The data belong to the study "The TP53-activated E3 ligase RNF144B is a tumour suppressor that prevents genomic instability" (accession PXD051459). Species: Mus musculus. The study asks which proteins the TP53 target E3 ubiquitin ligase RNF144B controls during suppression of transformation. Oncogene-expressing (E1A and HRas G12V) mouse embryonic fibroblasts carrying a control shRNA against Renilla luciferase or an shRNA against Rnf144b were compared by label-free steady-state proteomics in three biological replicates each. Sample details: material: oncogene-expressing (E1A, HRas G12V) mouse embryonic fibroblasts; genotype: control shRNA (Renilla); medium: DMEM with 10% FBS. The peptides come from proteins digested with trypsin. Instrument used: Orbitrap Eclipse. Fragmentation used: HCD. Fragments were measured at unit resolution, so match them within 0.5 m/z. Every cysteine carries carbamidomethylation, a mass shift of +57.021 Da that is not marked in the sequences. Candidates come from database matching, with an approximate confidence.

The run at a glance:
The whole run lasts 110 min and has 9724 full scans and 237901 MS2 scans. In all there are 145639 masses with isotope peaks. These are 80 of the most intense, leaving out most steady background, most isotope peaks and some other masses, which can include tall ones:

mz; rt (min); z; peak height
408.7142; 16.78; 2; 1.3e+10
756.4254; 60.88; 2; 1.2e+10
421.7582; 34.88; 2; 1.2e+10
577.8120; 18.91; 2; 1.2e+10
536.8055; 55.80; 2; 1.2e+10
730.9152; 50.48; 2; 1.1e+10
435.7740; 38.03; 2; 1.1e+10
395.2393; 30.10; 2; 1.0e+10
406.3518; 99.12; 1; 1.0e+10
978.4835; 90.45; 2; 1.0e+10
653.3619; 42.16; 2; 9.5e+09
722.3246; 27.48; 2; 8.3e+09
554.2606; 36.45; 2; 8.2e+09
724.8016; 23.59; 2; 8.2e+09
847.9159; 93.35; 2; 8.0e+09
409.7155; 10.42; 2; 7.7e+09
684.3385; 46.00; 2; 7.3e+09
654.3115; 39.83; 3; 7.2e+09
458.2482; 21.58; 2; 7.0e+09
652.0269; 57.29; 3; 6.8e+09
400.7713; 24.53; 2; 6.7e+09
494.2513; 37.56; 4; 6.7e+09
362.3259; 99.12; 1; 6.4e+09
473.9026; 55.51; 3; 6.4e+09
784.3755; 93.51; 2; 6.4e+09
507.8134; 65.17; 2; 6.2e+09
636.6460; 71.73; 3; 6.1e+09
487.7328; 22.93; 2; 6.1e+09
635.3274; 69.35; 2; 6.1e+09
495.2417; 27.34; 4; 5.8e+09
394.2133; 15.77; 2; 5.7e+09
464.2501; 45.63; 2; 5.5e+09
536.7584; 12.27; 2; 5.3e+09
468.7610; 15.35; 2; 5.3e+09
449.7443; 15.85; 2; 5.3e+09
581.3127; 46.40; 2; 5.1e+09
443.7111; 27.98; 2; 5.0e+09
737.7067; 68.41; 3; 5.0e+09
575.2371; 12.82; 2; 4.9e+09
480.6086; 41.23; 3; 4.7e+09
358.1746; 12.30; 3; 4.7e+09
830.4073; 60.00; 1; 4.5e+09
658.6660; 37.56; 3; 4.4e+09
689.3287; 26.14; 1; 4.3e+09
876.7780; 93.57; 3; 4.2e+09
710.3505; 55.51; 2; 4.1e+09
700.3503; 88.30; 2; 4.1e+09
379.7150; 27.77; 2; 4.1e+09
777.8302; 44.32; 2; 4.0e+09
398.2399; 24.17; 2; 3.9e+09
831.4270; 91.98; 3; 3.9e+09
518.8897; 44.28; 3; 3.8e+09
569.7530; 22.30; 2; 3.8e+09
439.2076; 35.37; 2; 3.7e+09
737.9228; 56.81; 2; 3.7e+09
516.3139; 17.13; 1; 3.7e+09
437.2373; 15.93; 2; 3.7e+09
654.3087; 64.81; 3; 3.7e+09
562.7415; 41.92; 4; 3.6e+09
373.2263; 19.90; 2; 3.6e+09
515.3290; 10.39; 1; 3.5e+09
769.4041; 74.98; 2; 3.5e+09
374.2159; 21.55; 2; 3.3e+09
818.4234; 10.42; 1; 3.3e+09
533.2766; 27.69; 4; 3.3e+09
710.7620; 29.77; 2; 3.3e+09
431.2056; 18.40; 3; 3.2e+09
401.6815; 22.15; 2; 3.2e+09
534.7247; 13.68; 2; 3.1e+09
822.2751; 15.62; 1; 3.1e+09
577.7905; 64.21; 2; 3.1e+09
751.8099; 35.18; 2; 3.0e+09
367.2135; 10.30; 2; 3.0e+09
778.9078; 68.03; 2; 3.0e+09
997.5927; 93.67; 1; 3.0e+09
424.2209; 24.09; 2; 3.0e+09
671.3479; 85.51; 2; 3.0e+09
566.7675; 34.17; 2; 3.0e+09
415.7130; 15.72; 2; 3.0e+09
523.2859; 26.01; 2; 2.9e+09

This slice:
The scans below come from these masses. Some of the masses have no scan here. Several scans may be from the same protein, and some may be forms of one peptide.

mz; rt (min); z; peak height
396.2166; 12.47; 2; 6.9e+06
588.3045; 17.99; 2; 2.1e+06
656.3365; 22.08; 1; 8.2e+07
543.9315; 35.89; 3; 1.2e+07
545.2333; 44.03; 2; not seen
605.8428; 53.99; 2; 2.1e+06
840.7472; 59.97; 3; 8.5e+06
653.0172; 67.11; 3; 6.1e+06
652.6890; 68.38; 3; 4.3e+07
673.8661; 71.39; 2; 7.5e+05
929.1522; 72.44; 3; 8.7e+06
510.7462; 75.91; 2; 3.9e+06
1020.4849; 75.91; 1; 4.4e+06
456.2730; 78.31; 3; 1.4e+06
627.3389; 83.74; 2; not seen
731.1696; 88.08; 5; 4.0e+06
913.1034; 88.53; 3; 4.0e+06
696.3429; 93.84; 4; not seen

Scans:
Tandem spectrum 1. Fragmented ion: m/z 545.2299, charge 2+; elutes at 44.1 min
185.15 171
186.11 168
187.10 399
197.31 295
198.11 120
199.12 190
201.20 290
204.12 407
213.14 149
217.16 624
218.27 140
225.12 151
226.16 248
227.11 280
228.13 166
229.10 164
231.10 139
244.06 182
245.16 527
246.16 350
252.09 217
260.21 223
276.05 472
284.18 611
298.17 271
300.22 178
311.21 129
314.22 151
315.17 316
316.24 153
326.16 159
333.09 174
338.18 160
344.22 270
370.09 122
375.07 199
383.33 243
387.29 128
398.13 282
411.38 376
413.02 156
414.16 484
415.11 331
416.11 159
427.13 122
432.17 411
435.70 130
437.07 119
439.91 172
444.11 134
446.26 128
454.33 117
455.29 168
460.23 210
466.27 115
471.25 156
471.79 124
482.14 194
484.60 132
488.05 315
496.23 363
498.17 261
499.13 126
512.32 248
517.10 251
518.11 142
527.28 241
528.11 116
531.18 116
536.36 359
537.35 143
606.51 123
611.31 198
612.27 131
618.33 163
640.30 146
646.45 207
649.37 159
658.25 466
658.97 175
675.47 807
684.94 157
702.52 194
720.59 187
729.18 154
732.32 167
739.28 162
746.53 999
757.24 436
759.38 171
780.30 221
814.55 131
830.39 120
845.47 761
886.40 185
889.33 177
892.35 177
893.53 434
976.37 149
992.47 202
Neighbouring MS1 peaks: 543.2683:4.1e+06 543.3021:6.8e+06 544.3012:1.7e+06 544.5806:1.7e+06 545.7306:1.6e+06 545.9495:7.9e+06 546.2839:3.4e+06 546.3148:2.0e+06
Candidate peptides:
* DCVGPEVENA - 0.99
Fragment matches:
414.16,b4-H2O
276.05,b2
658.25,y6
757.24,b7
432.17,y4 or b4
204.12,y2
536.36,parent-H2O 2+
375.07,b3
886.40,b8
333.09,y3
739.28,b7-H2O
640.30,y6-H2O or b6-H2O

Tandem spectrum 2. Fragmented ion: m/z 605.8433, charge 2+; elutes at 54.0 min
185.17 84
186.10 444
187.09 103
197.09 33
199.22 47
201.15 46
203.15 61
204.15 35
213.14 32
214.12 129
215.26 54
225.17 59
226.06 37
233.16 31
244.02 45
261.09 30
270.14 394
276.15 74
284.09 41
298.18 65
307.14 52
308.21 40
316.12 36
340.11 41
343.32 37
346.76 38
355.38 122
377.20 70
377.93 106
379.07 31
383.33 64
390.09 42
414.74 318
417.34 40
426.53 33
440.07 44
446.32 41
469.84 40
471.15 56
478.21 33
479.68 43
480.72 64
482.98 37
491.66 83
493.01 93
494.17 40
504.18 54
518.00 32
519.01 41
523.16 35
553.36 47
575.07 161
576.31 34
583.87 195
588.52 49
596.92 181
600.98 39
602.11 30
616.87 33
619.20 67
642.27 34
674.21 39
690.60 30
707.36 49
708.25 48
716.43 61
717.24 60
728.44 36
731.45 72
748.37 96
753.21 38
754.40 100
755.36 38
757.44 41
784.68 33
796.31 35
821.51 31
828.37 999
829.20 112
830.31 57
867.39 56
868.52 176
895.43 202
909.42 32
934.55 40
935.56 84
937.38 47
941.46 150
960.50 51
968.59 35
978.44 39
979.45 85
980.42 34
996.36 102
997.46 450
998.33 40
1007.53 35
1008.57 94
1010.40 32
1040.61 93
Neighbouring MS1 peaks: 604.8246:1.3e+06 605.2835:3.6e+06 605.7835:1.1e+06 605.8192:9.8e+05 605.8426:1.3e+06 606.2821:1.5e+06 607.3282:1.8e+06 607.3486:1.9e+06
Candidate peptides:
* AVVLPGGNATSPK - 0.99
Fragment matches:
828.37,y9
270.14,b3
414.74,y9 2+
596.92,parent-H2O 2+
941.46,y10
355.38,a4
829.20,y9 M+1
1040.61,y11
383.33,b4
244.02,y2

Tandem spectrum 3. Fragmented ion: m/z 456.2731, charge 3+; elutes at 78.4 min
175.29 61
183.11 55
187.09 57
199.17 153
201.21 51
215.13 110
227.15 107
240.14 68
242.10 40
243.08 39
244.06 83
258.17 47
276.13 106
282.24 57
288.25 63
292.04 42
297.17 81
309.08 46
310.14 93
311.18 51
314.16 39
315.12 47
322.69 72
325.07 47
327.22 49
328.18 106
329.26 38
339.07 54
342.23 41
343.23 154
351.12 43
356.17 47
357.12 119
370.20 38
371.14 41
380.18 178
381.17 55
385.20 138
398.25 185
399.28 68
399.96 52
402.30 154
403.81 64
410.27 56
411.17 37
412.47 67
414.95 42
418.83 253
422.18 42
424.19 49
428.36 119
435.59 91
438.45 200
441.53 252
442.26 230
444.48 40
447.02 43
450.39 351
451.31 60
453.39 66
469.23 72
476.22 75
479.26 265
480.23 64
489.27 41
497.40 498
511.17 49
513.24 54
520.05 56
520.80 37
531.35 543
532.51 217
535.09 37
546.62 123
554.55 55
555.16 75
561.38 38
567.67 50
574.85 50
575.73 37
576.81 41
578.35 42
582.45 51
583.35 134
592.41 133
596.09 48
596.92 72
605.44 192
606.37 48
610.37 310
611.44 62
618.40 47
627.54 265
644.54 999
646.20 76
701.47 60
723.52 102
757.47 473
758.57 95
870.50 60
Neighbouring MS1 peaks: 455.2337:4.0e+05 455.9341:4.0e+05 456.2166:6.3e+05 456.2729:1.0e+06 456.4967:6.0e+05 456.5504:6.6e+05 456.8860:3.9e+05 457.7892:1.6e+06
Candidate peptides:
* PAAGTVILLENLR - 0.99
Fragment matches:
644.54,y5
531.35,y4
497.40,b6
757.47,y6
450.39,parent-H2O 3+
610.37,b7
479.26,b6-H2O
418.83,b9 2+
532.51,y4 M+1
398.25,b5
380.18,b5-H2O
402.30,y3
592.41,b7-H2O
723.52,b8
758.57,y6 M+1
297.17,b4
399.28,b5 M+1
240.14,b3
480.23,b6-H2O M+1
288.25,y2
611.44,b7 M+1
870.50,y7
381.17,b5-H2O M+1

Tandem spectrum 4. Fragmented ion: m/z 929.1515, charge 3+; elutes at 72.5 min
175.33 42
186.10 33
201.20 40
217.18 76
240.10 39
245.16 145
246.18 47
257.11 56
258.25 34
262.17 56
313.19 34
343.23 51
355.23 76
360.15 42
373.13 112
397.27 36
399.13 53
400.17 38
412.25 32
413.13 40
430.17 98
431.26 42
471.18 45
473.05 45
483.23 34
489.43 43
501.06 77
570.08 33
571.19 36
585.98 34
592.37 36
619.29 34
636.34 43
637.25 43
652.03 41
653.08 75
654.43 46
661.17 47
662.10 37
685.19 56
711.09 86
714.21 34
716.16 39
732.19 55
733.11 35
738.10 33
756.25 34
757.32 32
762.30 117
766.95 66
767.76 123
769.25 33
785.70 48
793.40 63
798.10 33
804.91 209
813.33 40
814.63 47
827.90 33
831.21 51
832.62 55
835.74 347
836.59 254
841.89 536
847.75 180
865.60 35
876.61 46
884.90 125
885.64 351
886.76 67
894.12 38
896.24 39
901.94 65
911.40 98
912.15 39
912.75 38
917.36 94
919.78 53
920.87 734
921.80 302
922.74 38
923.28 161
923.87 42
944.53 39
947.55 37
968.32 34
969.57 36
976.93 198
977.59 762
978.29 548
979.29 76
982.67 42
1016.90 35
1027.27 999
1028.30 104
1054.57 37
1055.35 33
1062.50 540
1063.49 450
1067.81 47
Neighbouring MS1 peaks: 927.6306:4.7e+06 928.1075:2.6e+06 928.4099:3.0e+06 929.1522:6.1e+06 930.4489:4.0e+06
Candidate peptides: unassigned

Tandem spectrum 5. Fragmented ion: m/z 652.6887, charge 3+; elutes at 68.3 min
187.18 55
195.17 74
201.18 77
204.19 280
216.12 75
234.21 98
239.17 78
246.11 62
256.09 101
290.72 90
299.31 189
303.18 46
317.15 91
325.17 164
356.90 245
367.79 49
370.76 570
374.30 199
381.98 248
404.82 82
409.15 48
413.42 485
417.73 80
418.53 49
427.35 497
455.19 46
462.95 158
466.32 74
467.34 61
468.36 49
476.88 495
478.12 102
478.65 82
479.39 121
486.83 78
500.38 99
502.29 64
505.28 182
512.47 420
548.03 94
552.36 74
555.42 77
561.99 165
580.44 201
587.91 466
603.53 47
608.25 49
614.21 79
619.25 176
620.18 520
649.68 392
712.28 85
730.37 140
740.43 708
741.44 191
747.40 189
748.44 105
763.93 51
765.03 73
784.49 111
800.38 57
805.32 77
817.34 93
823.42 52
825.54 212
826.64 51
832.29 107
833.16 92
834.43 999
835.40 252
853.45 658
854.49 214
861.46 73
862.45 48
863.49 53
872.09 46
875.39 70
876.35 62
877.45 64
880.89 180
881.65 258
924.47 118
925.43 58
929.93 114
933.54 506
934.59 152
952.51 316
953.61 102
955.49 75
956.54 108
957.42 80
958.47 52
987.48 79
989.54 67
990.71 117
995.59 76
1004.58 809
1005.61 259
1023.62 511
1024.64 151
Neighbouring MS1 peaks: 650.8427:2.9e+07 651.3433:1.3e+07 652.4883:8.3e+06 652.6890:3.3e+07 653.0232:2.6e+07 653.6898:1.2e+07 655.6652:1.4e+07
Candidate peptides:
* VRPLNCIVAVSQNMGIGK - 0.99
Fragment matches:
834.43,y8
1004.58,y10
740.43,b6
853.45,b7
370.76,b6 2+
1023.62,b9
933.54,y9
427.35,b7 2+
476.88,b8 2+
512.47,b9 2+
952.51,b8
204.19,y2
1005.61,y10 M+1
835.40,y8 M+1
854.49,b7 M+1
825.54,a7
580.44,b5
374.30,y4
741.44,b6 M+1
747.40,y7
505.28,y5
619.25,y6
561.99,b10 2+
1024.64,b9 M+1
730.37,y7-NH3
748.44,y7 M+1
953.61,b8 M+1
317.15,y3
290.72,b5 2+
417.73,y8 2+
239.17,b2-NH3
466.32,b4
187.18,y2-NH3

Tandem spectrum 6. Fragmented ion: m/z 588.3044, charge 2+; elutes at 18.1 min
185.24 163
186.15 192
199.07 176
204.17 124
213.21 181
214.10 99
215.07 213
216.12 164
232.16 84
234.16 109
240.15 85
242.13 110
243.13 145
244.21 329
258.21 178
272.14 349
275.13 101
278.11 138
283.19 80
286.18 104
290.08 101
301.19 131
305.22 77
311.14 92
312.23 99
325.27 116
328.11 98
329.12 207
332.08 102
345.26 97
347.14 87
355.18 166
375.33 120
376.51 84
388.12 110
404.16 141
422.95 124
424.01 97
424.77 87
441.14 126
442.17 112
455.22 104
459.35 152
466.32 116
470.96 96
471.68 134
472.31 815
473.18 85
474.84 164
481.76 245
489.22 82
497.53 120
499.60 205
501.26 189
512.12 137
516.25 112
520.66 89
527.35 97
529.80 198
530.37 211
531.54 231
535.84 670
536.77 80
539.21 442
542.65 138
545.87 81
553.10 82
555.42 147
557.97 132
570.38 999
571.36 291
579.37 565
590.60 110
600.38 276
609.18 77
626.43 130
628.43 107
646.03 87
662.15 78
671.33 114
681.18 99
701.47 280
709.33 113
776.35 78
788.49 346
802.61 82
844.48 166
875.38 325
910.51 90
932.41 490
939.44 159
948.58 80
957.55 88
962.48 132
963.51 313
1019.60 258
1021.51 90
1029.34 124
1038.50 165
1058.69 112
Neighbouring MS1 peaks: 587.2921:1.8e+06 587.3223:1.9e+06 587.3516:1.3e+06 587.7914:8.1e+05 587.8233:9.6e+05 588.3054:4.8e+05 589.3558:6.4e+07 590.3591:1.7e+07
Candidate peptides:
* VGSGSSTQPSLR - 0.99
Fragment matches:
472.31,y4
579.37,parent-H2O 2+
932.41,y9
539.21,y11 2+
788.49,y7
244.21,b3
875.38,y8
701.47,y6
600.38,y5
1019.60,y10
301.19,b4
375.33,y3
388.12,b5
473.18,y4 M+1
283.19,b4-H2O

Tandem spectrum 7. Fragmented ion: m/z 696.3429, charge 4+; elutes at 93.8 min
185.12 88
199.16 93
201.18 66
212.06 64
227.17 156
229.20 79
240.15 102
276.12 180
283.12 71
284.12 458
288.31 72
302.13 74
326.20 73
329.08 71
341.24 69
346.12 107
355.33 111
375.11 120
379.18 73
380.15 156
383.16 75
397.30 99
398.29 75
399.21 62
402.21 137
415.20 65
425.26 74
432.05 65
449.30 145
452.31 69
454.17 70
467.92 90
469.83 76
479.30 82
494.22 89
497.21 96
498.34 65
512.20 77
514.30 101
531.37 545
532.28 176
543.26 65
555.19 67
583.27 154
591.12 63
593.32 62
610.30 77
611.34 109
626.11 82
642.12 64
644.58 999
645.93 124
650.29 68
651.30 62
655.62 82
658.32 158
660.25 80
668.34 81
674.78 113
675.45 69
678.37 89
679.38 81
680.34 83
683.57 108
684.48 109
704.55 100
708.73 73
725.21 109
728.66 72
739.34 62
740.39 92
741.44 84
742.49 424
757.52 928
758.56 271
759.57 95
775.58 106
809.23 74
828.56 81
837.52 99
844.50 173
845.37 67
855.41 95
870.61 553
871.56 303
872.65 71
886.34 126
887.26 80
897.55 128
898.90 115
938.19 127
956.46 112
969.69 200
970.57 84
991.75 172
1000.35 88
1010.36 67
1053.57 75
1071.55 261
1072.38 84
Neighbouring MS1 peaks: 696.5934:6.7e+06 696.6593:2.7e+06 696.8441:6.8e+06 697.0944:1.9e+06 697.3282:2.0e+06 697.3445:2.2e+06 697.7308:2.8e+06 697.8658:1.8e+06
Relative to scan 3, this peptide measures about 1415.55 Da heavier. The peaks in common include that scan's y2, y3, y4, y5, y6 and y7.
Candidate peptides:
* DCVGPEVENACANPAAGTVILLENLR - 0.99
Fragment matches:
644.58,y5
757.52,y6
870.61,y7
531.37,y4
871.56,y7 M+1
758.56,y6 M+1
1071.55,b10
969.69,y8
276.12,b2
532.28,y4 M+1
658.32,b6
402.21,y3
886.34,b8
375.11,b3
514.30,y4-NH3
970.57,y8 M+1
1072.38,b10 M+1
828.56,b16 2+
887.26,b8 M+1
288.31,y2
739.34,b7-H2O

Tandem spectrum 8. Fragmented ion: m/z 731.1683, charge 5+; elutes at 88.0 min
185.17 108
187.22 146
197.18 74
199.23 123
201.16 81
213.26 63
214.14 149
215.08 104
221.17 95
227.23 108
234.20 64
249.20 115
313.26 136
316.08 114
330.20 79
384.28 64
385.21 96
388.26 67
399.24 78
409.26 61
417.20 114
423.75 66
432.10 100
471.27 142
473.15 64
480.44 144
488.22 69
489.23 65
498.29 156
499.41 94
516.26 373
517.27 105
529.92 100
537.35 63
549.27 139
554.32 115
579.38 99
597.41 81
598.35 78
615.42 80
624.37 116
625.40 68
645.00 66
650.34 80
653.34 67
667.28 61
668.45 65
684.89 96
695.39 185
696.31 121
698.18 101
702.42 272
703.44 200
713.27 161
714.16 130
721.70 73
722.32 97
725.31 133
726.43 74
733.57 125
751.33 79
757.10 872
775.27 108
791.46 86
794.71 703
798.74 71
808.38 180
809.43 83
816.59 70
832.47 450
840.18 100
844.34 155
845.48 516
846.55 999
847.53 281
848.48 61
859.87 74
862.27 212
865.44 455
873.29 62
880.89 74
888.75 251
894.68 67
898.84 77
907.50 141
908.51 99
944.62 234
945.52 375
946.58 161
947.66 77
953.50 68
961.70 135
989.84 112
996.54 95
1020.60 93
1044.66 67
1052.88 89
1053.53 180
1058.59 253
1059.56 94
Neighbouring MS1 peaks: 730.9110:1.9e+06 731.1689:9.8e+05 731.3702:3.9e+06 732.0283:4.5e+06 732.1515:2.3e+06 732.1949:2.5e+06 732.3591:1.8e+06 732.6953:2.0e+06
Candidate peptides:
* YPSSNPESPVVILYSEIGHEEFSNIHHQLISK as its M+1 isotope - 0.85
Fragment matches:
757.10,y19 3+ or b7-H2O
794.71,y20 3+
865.44,y22 3+
832.47,y21 3+
862.27,b8 or y7
844.34,b8-H2O or y7-H2O
549.27,b5
725.31,y6
417.20,b4-H2O
775.27,b7
1052.88,y18 2+
791.46,y13 2+
726.43,y6 M+1
488.22,y8 2+
234.20,y2

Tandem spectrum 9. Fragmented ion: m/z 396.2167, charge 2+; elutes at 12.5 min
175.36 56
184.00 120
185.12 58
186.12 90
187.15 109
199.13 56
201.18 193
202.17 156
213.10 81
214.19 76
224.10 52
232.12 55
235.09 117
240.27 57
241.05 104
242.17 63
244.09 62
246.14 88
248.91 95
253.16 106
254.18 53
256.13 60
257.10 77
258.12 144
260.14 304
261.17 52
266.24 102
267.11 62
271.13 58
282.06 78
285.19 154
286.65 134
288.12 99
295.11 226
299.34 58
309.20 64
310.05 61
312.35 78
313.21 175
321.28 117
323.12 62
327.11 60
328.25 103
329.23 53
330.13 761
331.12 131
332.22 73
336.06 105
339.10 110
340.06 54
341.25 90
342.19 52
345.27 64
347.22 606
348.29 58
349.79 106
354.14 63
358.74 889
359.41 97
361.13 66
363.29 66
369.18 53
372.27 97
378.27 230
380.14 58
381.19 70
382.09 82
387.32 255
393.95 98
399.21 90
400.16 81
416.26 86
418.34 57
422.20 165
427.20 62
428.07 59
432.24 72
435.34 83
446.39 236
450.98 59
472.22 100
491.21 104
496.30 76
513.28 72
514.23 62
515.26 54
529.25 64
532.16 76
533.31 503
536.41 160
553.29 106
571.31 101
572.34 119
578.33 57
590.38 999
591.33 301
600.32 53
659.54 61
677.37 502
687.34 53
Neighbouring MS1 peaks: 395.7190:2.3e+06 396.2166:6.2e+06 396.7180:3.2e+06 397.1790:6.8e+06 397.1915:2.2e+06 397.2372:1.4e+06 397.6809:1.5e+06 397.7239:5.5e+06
Candidate peptides:
* GGSGSVSLK - 0.99
Fragment matches:
590.38,y6
347.22,y3
533.31,y5
677.37,y7
260.14,y2
591.33,y6 M+1
387.32,parent-H2O 2+
446.39,y4
184.00,b3-H2O
572.34,y6-H2O
241.05,b4-H2O
532.16,b7
427.20,b6-H2O

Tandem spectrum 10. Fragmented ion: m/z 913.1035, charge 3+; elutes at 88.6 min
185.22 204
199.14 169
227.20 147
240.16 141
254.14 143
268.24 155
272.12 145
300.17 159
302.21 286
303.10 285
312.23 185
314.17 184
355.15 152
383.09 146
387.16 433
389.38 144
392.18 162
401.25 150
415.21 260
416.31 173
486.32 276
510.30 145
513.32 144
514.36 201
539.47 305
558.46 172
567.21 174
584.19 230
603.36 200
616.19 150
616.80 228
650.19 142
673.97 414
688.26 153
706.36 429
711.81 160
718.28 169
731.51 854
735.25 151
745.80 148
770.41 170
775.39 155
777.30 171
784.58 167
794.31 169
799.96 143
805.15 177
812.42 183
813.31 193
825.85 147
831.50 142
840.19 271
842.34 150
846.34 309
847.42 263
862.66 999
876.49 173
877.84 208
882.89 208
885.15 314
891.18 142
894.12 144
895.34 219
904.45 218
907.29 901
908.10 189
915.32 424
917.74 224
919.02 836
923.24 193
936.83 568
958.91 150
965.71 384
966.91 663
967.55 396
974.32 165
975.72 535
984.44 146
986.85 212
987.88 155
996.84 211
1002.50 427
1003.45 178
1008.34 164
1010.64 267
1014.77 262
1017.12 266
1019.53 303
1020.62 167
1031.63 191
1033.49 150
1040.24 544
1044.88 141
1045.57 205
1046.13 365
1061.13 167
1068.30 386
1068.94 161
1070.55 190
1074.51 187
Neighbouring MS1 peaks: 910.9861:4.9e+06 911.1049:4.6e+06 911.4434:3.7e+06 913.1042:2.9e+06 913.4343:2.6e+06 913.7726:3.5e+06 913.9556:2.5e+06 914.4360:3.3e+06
Candidate peptides:
* RPSFDDRLEDDDFDLIEENLGVK - 0.99
Fragment matches:
862.66,b14 2+
907.29,parent-H2O 3+
731.51,b12 2+
919.02,b15 2+
1040.24,b17 2+
975.72,b16 2+
673.97,b11 2+
1068.30,y18 2+
302.21,b5 2+
1010.64,y17 2+
1014.77,y9
603.36,b5
805.15,b13 2+
718.28,b6
254.14,b2

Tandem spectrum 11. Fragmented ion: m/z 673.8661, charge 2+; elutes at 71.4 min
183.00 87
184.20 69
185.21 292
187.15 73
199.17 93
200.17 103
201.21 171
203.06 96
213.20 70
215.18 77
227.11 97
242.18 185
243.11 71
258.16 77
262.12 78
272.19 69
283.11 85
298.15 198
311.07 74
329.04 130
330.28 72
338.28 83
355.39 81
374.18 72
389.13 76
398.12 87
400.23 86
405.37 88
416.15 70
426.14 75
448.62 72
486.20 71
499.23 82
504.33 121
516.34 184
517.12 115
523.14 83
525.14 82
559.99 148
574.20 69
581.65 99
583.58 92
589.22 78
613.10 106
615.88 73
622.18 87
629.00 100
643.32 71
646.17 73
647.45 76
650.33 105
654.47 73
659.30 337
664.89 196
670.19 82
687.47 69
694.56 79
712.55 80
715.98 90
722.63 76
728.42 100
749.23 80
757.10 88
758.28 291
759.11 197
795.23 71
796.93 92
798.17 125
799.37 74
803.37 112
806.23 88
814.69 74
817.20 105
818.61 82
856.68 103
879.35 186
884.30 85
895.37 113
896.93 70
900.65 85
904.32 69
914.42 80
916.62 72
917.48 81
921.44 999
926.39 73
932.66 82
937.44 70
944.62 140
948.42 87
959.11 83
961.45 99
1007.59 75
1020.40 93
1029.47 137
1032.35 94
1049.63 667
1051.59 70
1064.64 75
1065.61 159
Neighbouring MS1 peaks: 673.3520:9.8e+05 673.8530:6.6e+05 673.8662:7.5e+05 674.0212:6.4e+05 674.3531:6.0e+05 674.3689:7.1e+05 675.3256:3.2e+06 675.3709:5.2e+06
Candidate peptides:
* ALIQYVCGLGPR - 0.99
Fragment matches:
921.44,y8
1049.63,y9
659.30,y6
185.21,b2
758.28,y7
298.15,b3
664.89,parent-H2O 2+
329.04,y3
499.23,y5
589.22,b5
426.14,b4
311.07,y3-H2O
904.32,y8-NH3
272.19,y2

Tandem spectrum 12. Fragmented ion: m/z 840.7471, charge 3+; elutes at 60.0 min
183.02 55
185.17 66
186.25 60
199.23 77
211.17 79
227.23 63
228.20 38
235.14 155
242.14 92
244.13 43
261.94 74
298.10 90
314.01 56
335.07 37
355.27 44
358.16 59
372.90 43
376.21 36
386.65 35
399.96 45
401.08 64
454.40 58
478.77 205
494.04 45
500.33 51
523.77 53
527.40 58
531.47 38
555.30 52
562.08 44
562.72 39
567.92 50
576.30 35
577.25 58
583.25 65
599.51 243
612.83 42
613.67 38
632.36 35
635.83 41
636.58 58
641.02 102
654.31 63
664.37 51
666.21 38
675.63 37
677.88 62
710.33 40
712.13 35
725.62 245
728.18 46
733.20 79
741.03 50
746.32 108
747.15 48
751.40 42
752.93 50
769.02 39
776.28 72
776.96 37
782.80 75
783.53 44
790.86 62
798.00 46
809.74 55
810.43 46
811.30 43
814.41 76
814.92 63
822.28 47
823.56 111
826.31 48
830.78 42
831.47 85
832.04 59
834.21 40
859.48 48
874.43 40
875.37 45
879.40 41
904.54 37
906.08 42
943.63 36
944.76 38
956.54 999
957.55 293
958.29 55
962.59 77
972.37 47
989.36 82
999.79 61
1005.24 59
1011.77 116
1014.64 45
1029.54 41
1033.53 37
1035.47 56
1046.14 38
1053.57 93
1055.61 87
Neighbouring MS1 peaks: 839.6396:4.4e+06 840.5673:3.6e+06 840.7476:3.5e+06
Candidate peptides:
* ENLHPQSSCVQGQVPIFPETPR - 0.99
Fragment matches:
956.54,y8
957.55,y8 M+1
725.62,y13-H2O 2+
599.51,y5
478.77,y8 2+
746.32,y6
641.02,b11 2+
1053.57,b9
1055.61,y9
831.47,b15 2+
859.48,y7
747.15,y6 M+1
244.13,b2

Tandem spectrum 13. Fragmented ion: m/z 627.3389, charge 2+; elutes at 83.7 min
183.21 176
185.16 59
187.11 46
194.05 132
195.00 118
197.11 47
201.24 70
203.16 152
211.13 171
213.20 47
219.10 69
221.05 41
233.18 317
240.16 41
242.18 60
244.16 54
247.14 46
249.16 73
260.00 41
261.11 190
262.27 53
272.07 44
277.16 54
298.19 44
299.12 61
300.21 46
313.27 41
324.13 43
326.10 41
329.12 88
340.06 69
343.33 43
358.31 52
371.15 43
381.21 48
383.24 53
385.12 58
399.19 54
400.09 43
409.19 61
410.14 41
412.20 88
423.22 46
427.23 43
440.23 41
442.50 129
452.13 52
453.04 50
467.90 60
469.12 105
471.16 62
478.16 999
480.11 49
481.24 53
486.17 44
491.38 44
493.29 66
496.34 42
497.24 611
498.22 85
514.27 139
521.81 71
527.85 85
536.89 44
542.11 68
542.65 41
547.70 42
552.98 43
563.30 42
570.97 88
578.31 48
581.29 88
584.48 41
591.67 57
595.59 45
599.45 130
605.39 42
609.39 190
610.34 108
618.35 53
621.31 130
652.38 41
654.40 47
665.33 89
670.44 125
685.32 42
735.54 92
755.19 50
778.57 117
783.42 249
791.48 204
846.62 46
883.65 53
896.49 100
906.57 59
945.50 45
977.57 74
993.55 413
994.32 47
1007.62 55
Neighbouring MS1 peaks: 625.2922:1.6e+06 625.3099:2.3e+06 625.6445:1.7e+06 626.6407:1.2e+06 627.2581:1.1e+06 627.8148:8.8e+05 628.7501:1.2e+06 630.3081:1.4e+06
Candidate peptides:
* LFPLIQAMHPS - 0.99
Fragment matches:
497.24,y9 2+
993.55,y9
233.18,a2
783.42,y7
261.11,b2
203.16,y2
670.44,y6
896.49,y8
570.97,y10 2+
471.16,y4
185.16,y2-H2O
358.31,b3
584.48,b5
652.38,y6-H2O

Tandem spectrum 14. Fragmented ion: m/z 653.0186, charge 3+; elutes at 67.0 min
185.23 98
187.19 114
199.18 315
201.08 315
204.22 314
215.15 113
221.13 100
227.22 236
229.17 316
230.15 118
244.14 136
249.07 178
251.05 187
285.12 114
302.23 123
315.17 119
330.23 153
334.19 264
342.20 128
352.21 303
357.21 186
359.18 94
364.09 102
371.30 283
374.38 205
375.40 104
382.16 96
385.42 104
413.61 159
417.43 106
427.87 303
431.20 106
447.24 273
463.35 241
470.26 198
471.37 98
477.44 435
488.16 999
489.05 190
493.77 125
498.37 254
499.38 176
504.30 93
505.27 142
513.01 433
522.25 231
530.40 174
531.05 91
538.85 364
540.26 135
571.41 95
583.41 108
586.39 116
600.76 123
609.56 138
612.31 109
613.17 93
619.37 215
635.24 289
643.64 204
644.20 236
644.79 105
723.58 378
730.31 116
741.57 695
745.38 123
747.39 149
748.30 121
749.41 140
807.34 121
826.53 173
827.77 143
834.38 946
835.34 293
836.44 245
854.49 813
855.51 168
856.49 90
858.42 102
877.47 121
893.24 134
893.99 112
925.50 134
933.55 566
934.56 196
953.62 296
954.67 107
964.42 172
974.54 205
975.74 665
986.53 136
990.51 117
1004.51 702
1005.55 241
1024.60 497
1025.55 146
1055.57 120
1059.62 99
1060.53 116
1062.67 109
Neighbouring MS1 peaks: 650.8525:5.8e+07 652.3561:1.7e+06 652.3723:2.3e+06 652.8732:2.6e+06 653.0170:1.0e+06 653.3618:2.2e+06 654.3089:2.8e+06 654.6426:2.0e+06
Compared with scan 5, the neutral mass is about 0.99 Da heavier. Shared peaks include scan 5's y2, y5, y6, y7, y8, y9 and y10.
Candidate peptides:
* VRPLN[+0.9840]CIVAVSQNMGIGK - 0.85
Fragment matches:
834.38,y8
854.49,b7
1004.51,y10
933.55,y9
1024.60,b9
477.44,b8 2+
513.01,b9 2+
204.22,y2
427.87,b7 2+
953.62,b8
835.34,y8 M+1
371.30,b6 2+
1005.55,y10 M+1
619.37,y6
374.38,y4 or y7 2+
934.56,y9 M+1
855.51,b7 M+1
747.39,y7
1025.55,b9 M+1
505.27,y5
877.47,b16 2+
187.19,y2-NH3
954.67,b8 M+1

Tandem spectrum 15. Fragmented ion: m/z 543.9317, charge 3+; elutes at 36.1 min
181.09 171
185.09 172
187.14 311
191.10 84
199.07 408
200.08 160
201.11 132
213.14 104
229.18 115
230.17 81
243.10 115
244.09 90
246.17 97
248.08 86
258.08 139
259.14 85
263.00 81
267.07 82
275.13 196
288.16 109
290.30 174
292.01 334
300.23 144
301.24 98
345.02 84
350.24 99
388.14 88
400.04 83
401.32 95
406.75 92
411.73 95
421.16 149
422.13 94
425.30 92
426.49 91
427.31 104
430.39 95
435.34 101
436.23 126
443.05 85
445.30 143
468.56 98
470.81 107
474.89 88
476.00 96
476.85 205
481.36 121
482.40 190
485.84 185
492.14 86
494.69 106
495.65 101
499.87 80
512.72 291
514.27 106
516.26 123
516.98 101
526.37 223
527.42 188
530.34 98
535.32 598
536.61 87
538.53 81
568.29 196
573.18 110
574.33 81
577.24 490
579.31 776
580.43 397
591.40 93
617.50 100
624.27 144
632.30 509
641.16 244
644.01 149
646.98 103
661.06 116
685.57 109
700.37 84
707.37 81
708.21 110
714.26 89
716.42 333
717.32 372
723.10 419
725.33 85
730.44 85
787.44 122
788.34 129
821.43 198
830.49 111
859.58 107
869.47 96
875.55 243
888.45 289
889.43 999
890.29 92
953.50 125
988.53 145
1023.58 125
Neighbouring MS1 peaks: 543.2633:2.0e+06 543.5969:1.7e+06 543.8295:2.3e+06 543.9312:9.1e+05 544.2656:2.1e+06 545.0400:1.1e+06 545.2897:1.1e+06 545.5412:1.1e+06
Candidate peptides:
* SVYQEAMNQPGHLR - 0.99
Fragment matches:
579.31,y5
577.24,y10 2+
580.43,y5 M+1
187.14,b2
526.37,b9 2+
476.85,y8 2+
821.43,y7
482.40,y4
1023.58,y9
288.16,y2
350.24,b3
425.30,y3
707.37,y6

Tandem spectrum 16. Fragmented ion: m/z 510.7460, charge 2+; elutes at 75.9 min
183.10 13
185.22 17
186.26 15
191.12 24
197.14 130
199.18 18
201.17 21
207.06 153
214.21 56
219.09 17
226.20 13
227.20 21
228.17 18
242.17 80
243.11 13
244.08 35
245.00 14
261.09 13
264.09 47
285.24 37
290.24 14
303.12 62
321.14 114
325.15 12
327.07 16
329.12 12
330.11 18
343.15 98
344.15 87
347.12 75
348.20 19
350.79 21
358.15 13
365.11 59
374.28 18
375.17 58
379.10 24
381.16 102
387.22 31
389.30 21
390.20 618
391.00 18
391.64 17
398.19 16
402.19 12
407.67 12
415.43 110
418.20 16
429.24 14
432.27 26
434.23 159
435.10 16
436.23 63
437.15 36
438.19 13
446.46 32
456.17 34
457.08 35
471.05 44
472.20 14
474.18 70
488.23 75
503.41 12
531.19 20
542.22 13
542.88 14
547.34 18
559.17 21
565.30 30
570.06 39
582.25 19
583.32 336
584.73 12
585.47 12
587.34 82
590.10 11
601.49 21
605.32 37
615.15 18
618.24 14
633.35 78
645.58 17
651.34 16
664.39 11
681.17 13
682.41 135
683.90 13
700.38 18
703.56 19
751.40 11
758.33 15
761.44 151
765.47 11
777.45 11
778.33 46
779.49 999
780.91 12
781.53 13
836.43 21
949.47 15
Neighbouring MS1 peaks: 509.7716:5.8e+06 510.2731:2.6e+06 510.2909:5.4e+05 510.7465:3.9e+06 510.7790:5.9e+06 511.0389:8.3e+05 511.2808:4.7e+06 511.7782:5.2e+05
Candidate peptides:
* VNEMIIGGGM - 0.99
Fragment matches:
434.23,y5
207.06,y2
682.41,b6-H2O
197.14,b2-NH3
321.14,y4
343.15,b3
587.34,b5
474.18,b4
303.12,y4-H2O
214.21,b2
264.09,y3
457.08,b4-NH3
456.17,b4-H2O
435.10,y5 M+1

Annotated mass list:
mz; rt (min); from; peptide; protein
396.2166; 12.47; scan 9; GGSGSVSLK; Pola2
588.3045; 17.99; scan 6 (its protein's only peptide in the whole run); VGSGSSTQPSLR; Spty2d1 (rests on one peptide)
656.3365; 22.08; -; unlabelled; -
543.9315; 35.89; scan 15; SVYQEAMNQPGHLR; Dhfr
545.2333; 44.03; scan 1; DCVGPEVENA; Pgk1
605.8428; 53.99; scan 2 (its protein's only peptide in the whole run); AVVLPGGNATSPK; Znf687 (rests on one peptide)
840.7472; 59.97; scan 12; ENLHPQSSCVQGQVPIFPETPR; Cuedc2
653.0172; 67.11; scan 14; VRPLN[+0.9840]CIVAVSQNMGIGK; Dhfr
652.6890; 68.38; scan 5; VRPLNCIVAVSQNMGIGK; Dhfr
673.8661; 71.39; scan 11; ALIQYVCGLGPR; Supt6h
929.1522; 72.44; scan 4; unlabelled; -
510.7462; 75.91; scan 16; VNEMIIGGGM; Pgk1
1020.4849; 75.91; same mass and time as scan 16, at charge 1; VNEMIIGGGM; Pgk1
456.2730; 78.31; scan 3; PAAGTVILLENLR; Pgk1
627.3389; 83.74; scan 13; LFPLIQAMHPS; Pabpc1
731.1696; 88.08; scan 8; YPSSNPESPVVILYSEIGHEEFSNIHHQLISK as its M+1 isotope; Uggt1
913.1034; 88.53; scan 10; RPSFDDRLEDDDFDLIEENLGVK; Supt6h
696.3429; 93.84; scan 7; DCVGPEVENACANPAAGTVILLENLR; Pgk1

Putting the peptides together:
- Scans 1, 3, 7 and 16: 4 peptides of Phosphoglycerate kinase 1 (Pgk1, P09411). These scans cover residues 98-123 and 231-240 of its 417 residues.
- Scans 5, 14 and 15: 2 peptides of Dihydrofolate reductase (Dhfr, P00375). These scans cover residues 2-19 and 120-133 of its 187 residues.
- Scans 10 and 11: 2 peptides of Transcription elongation factor SPT6 (Supt6h, Q62383). These scans cover residues 89-111 and 984-995 of its 1726 residues.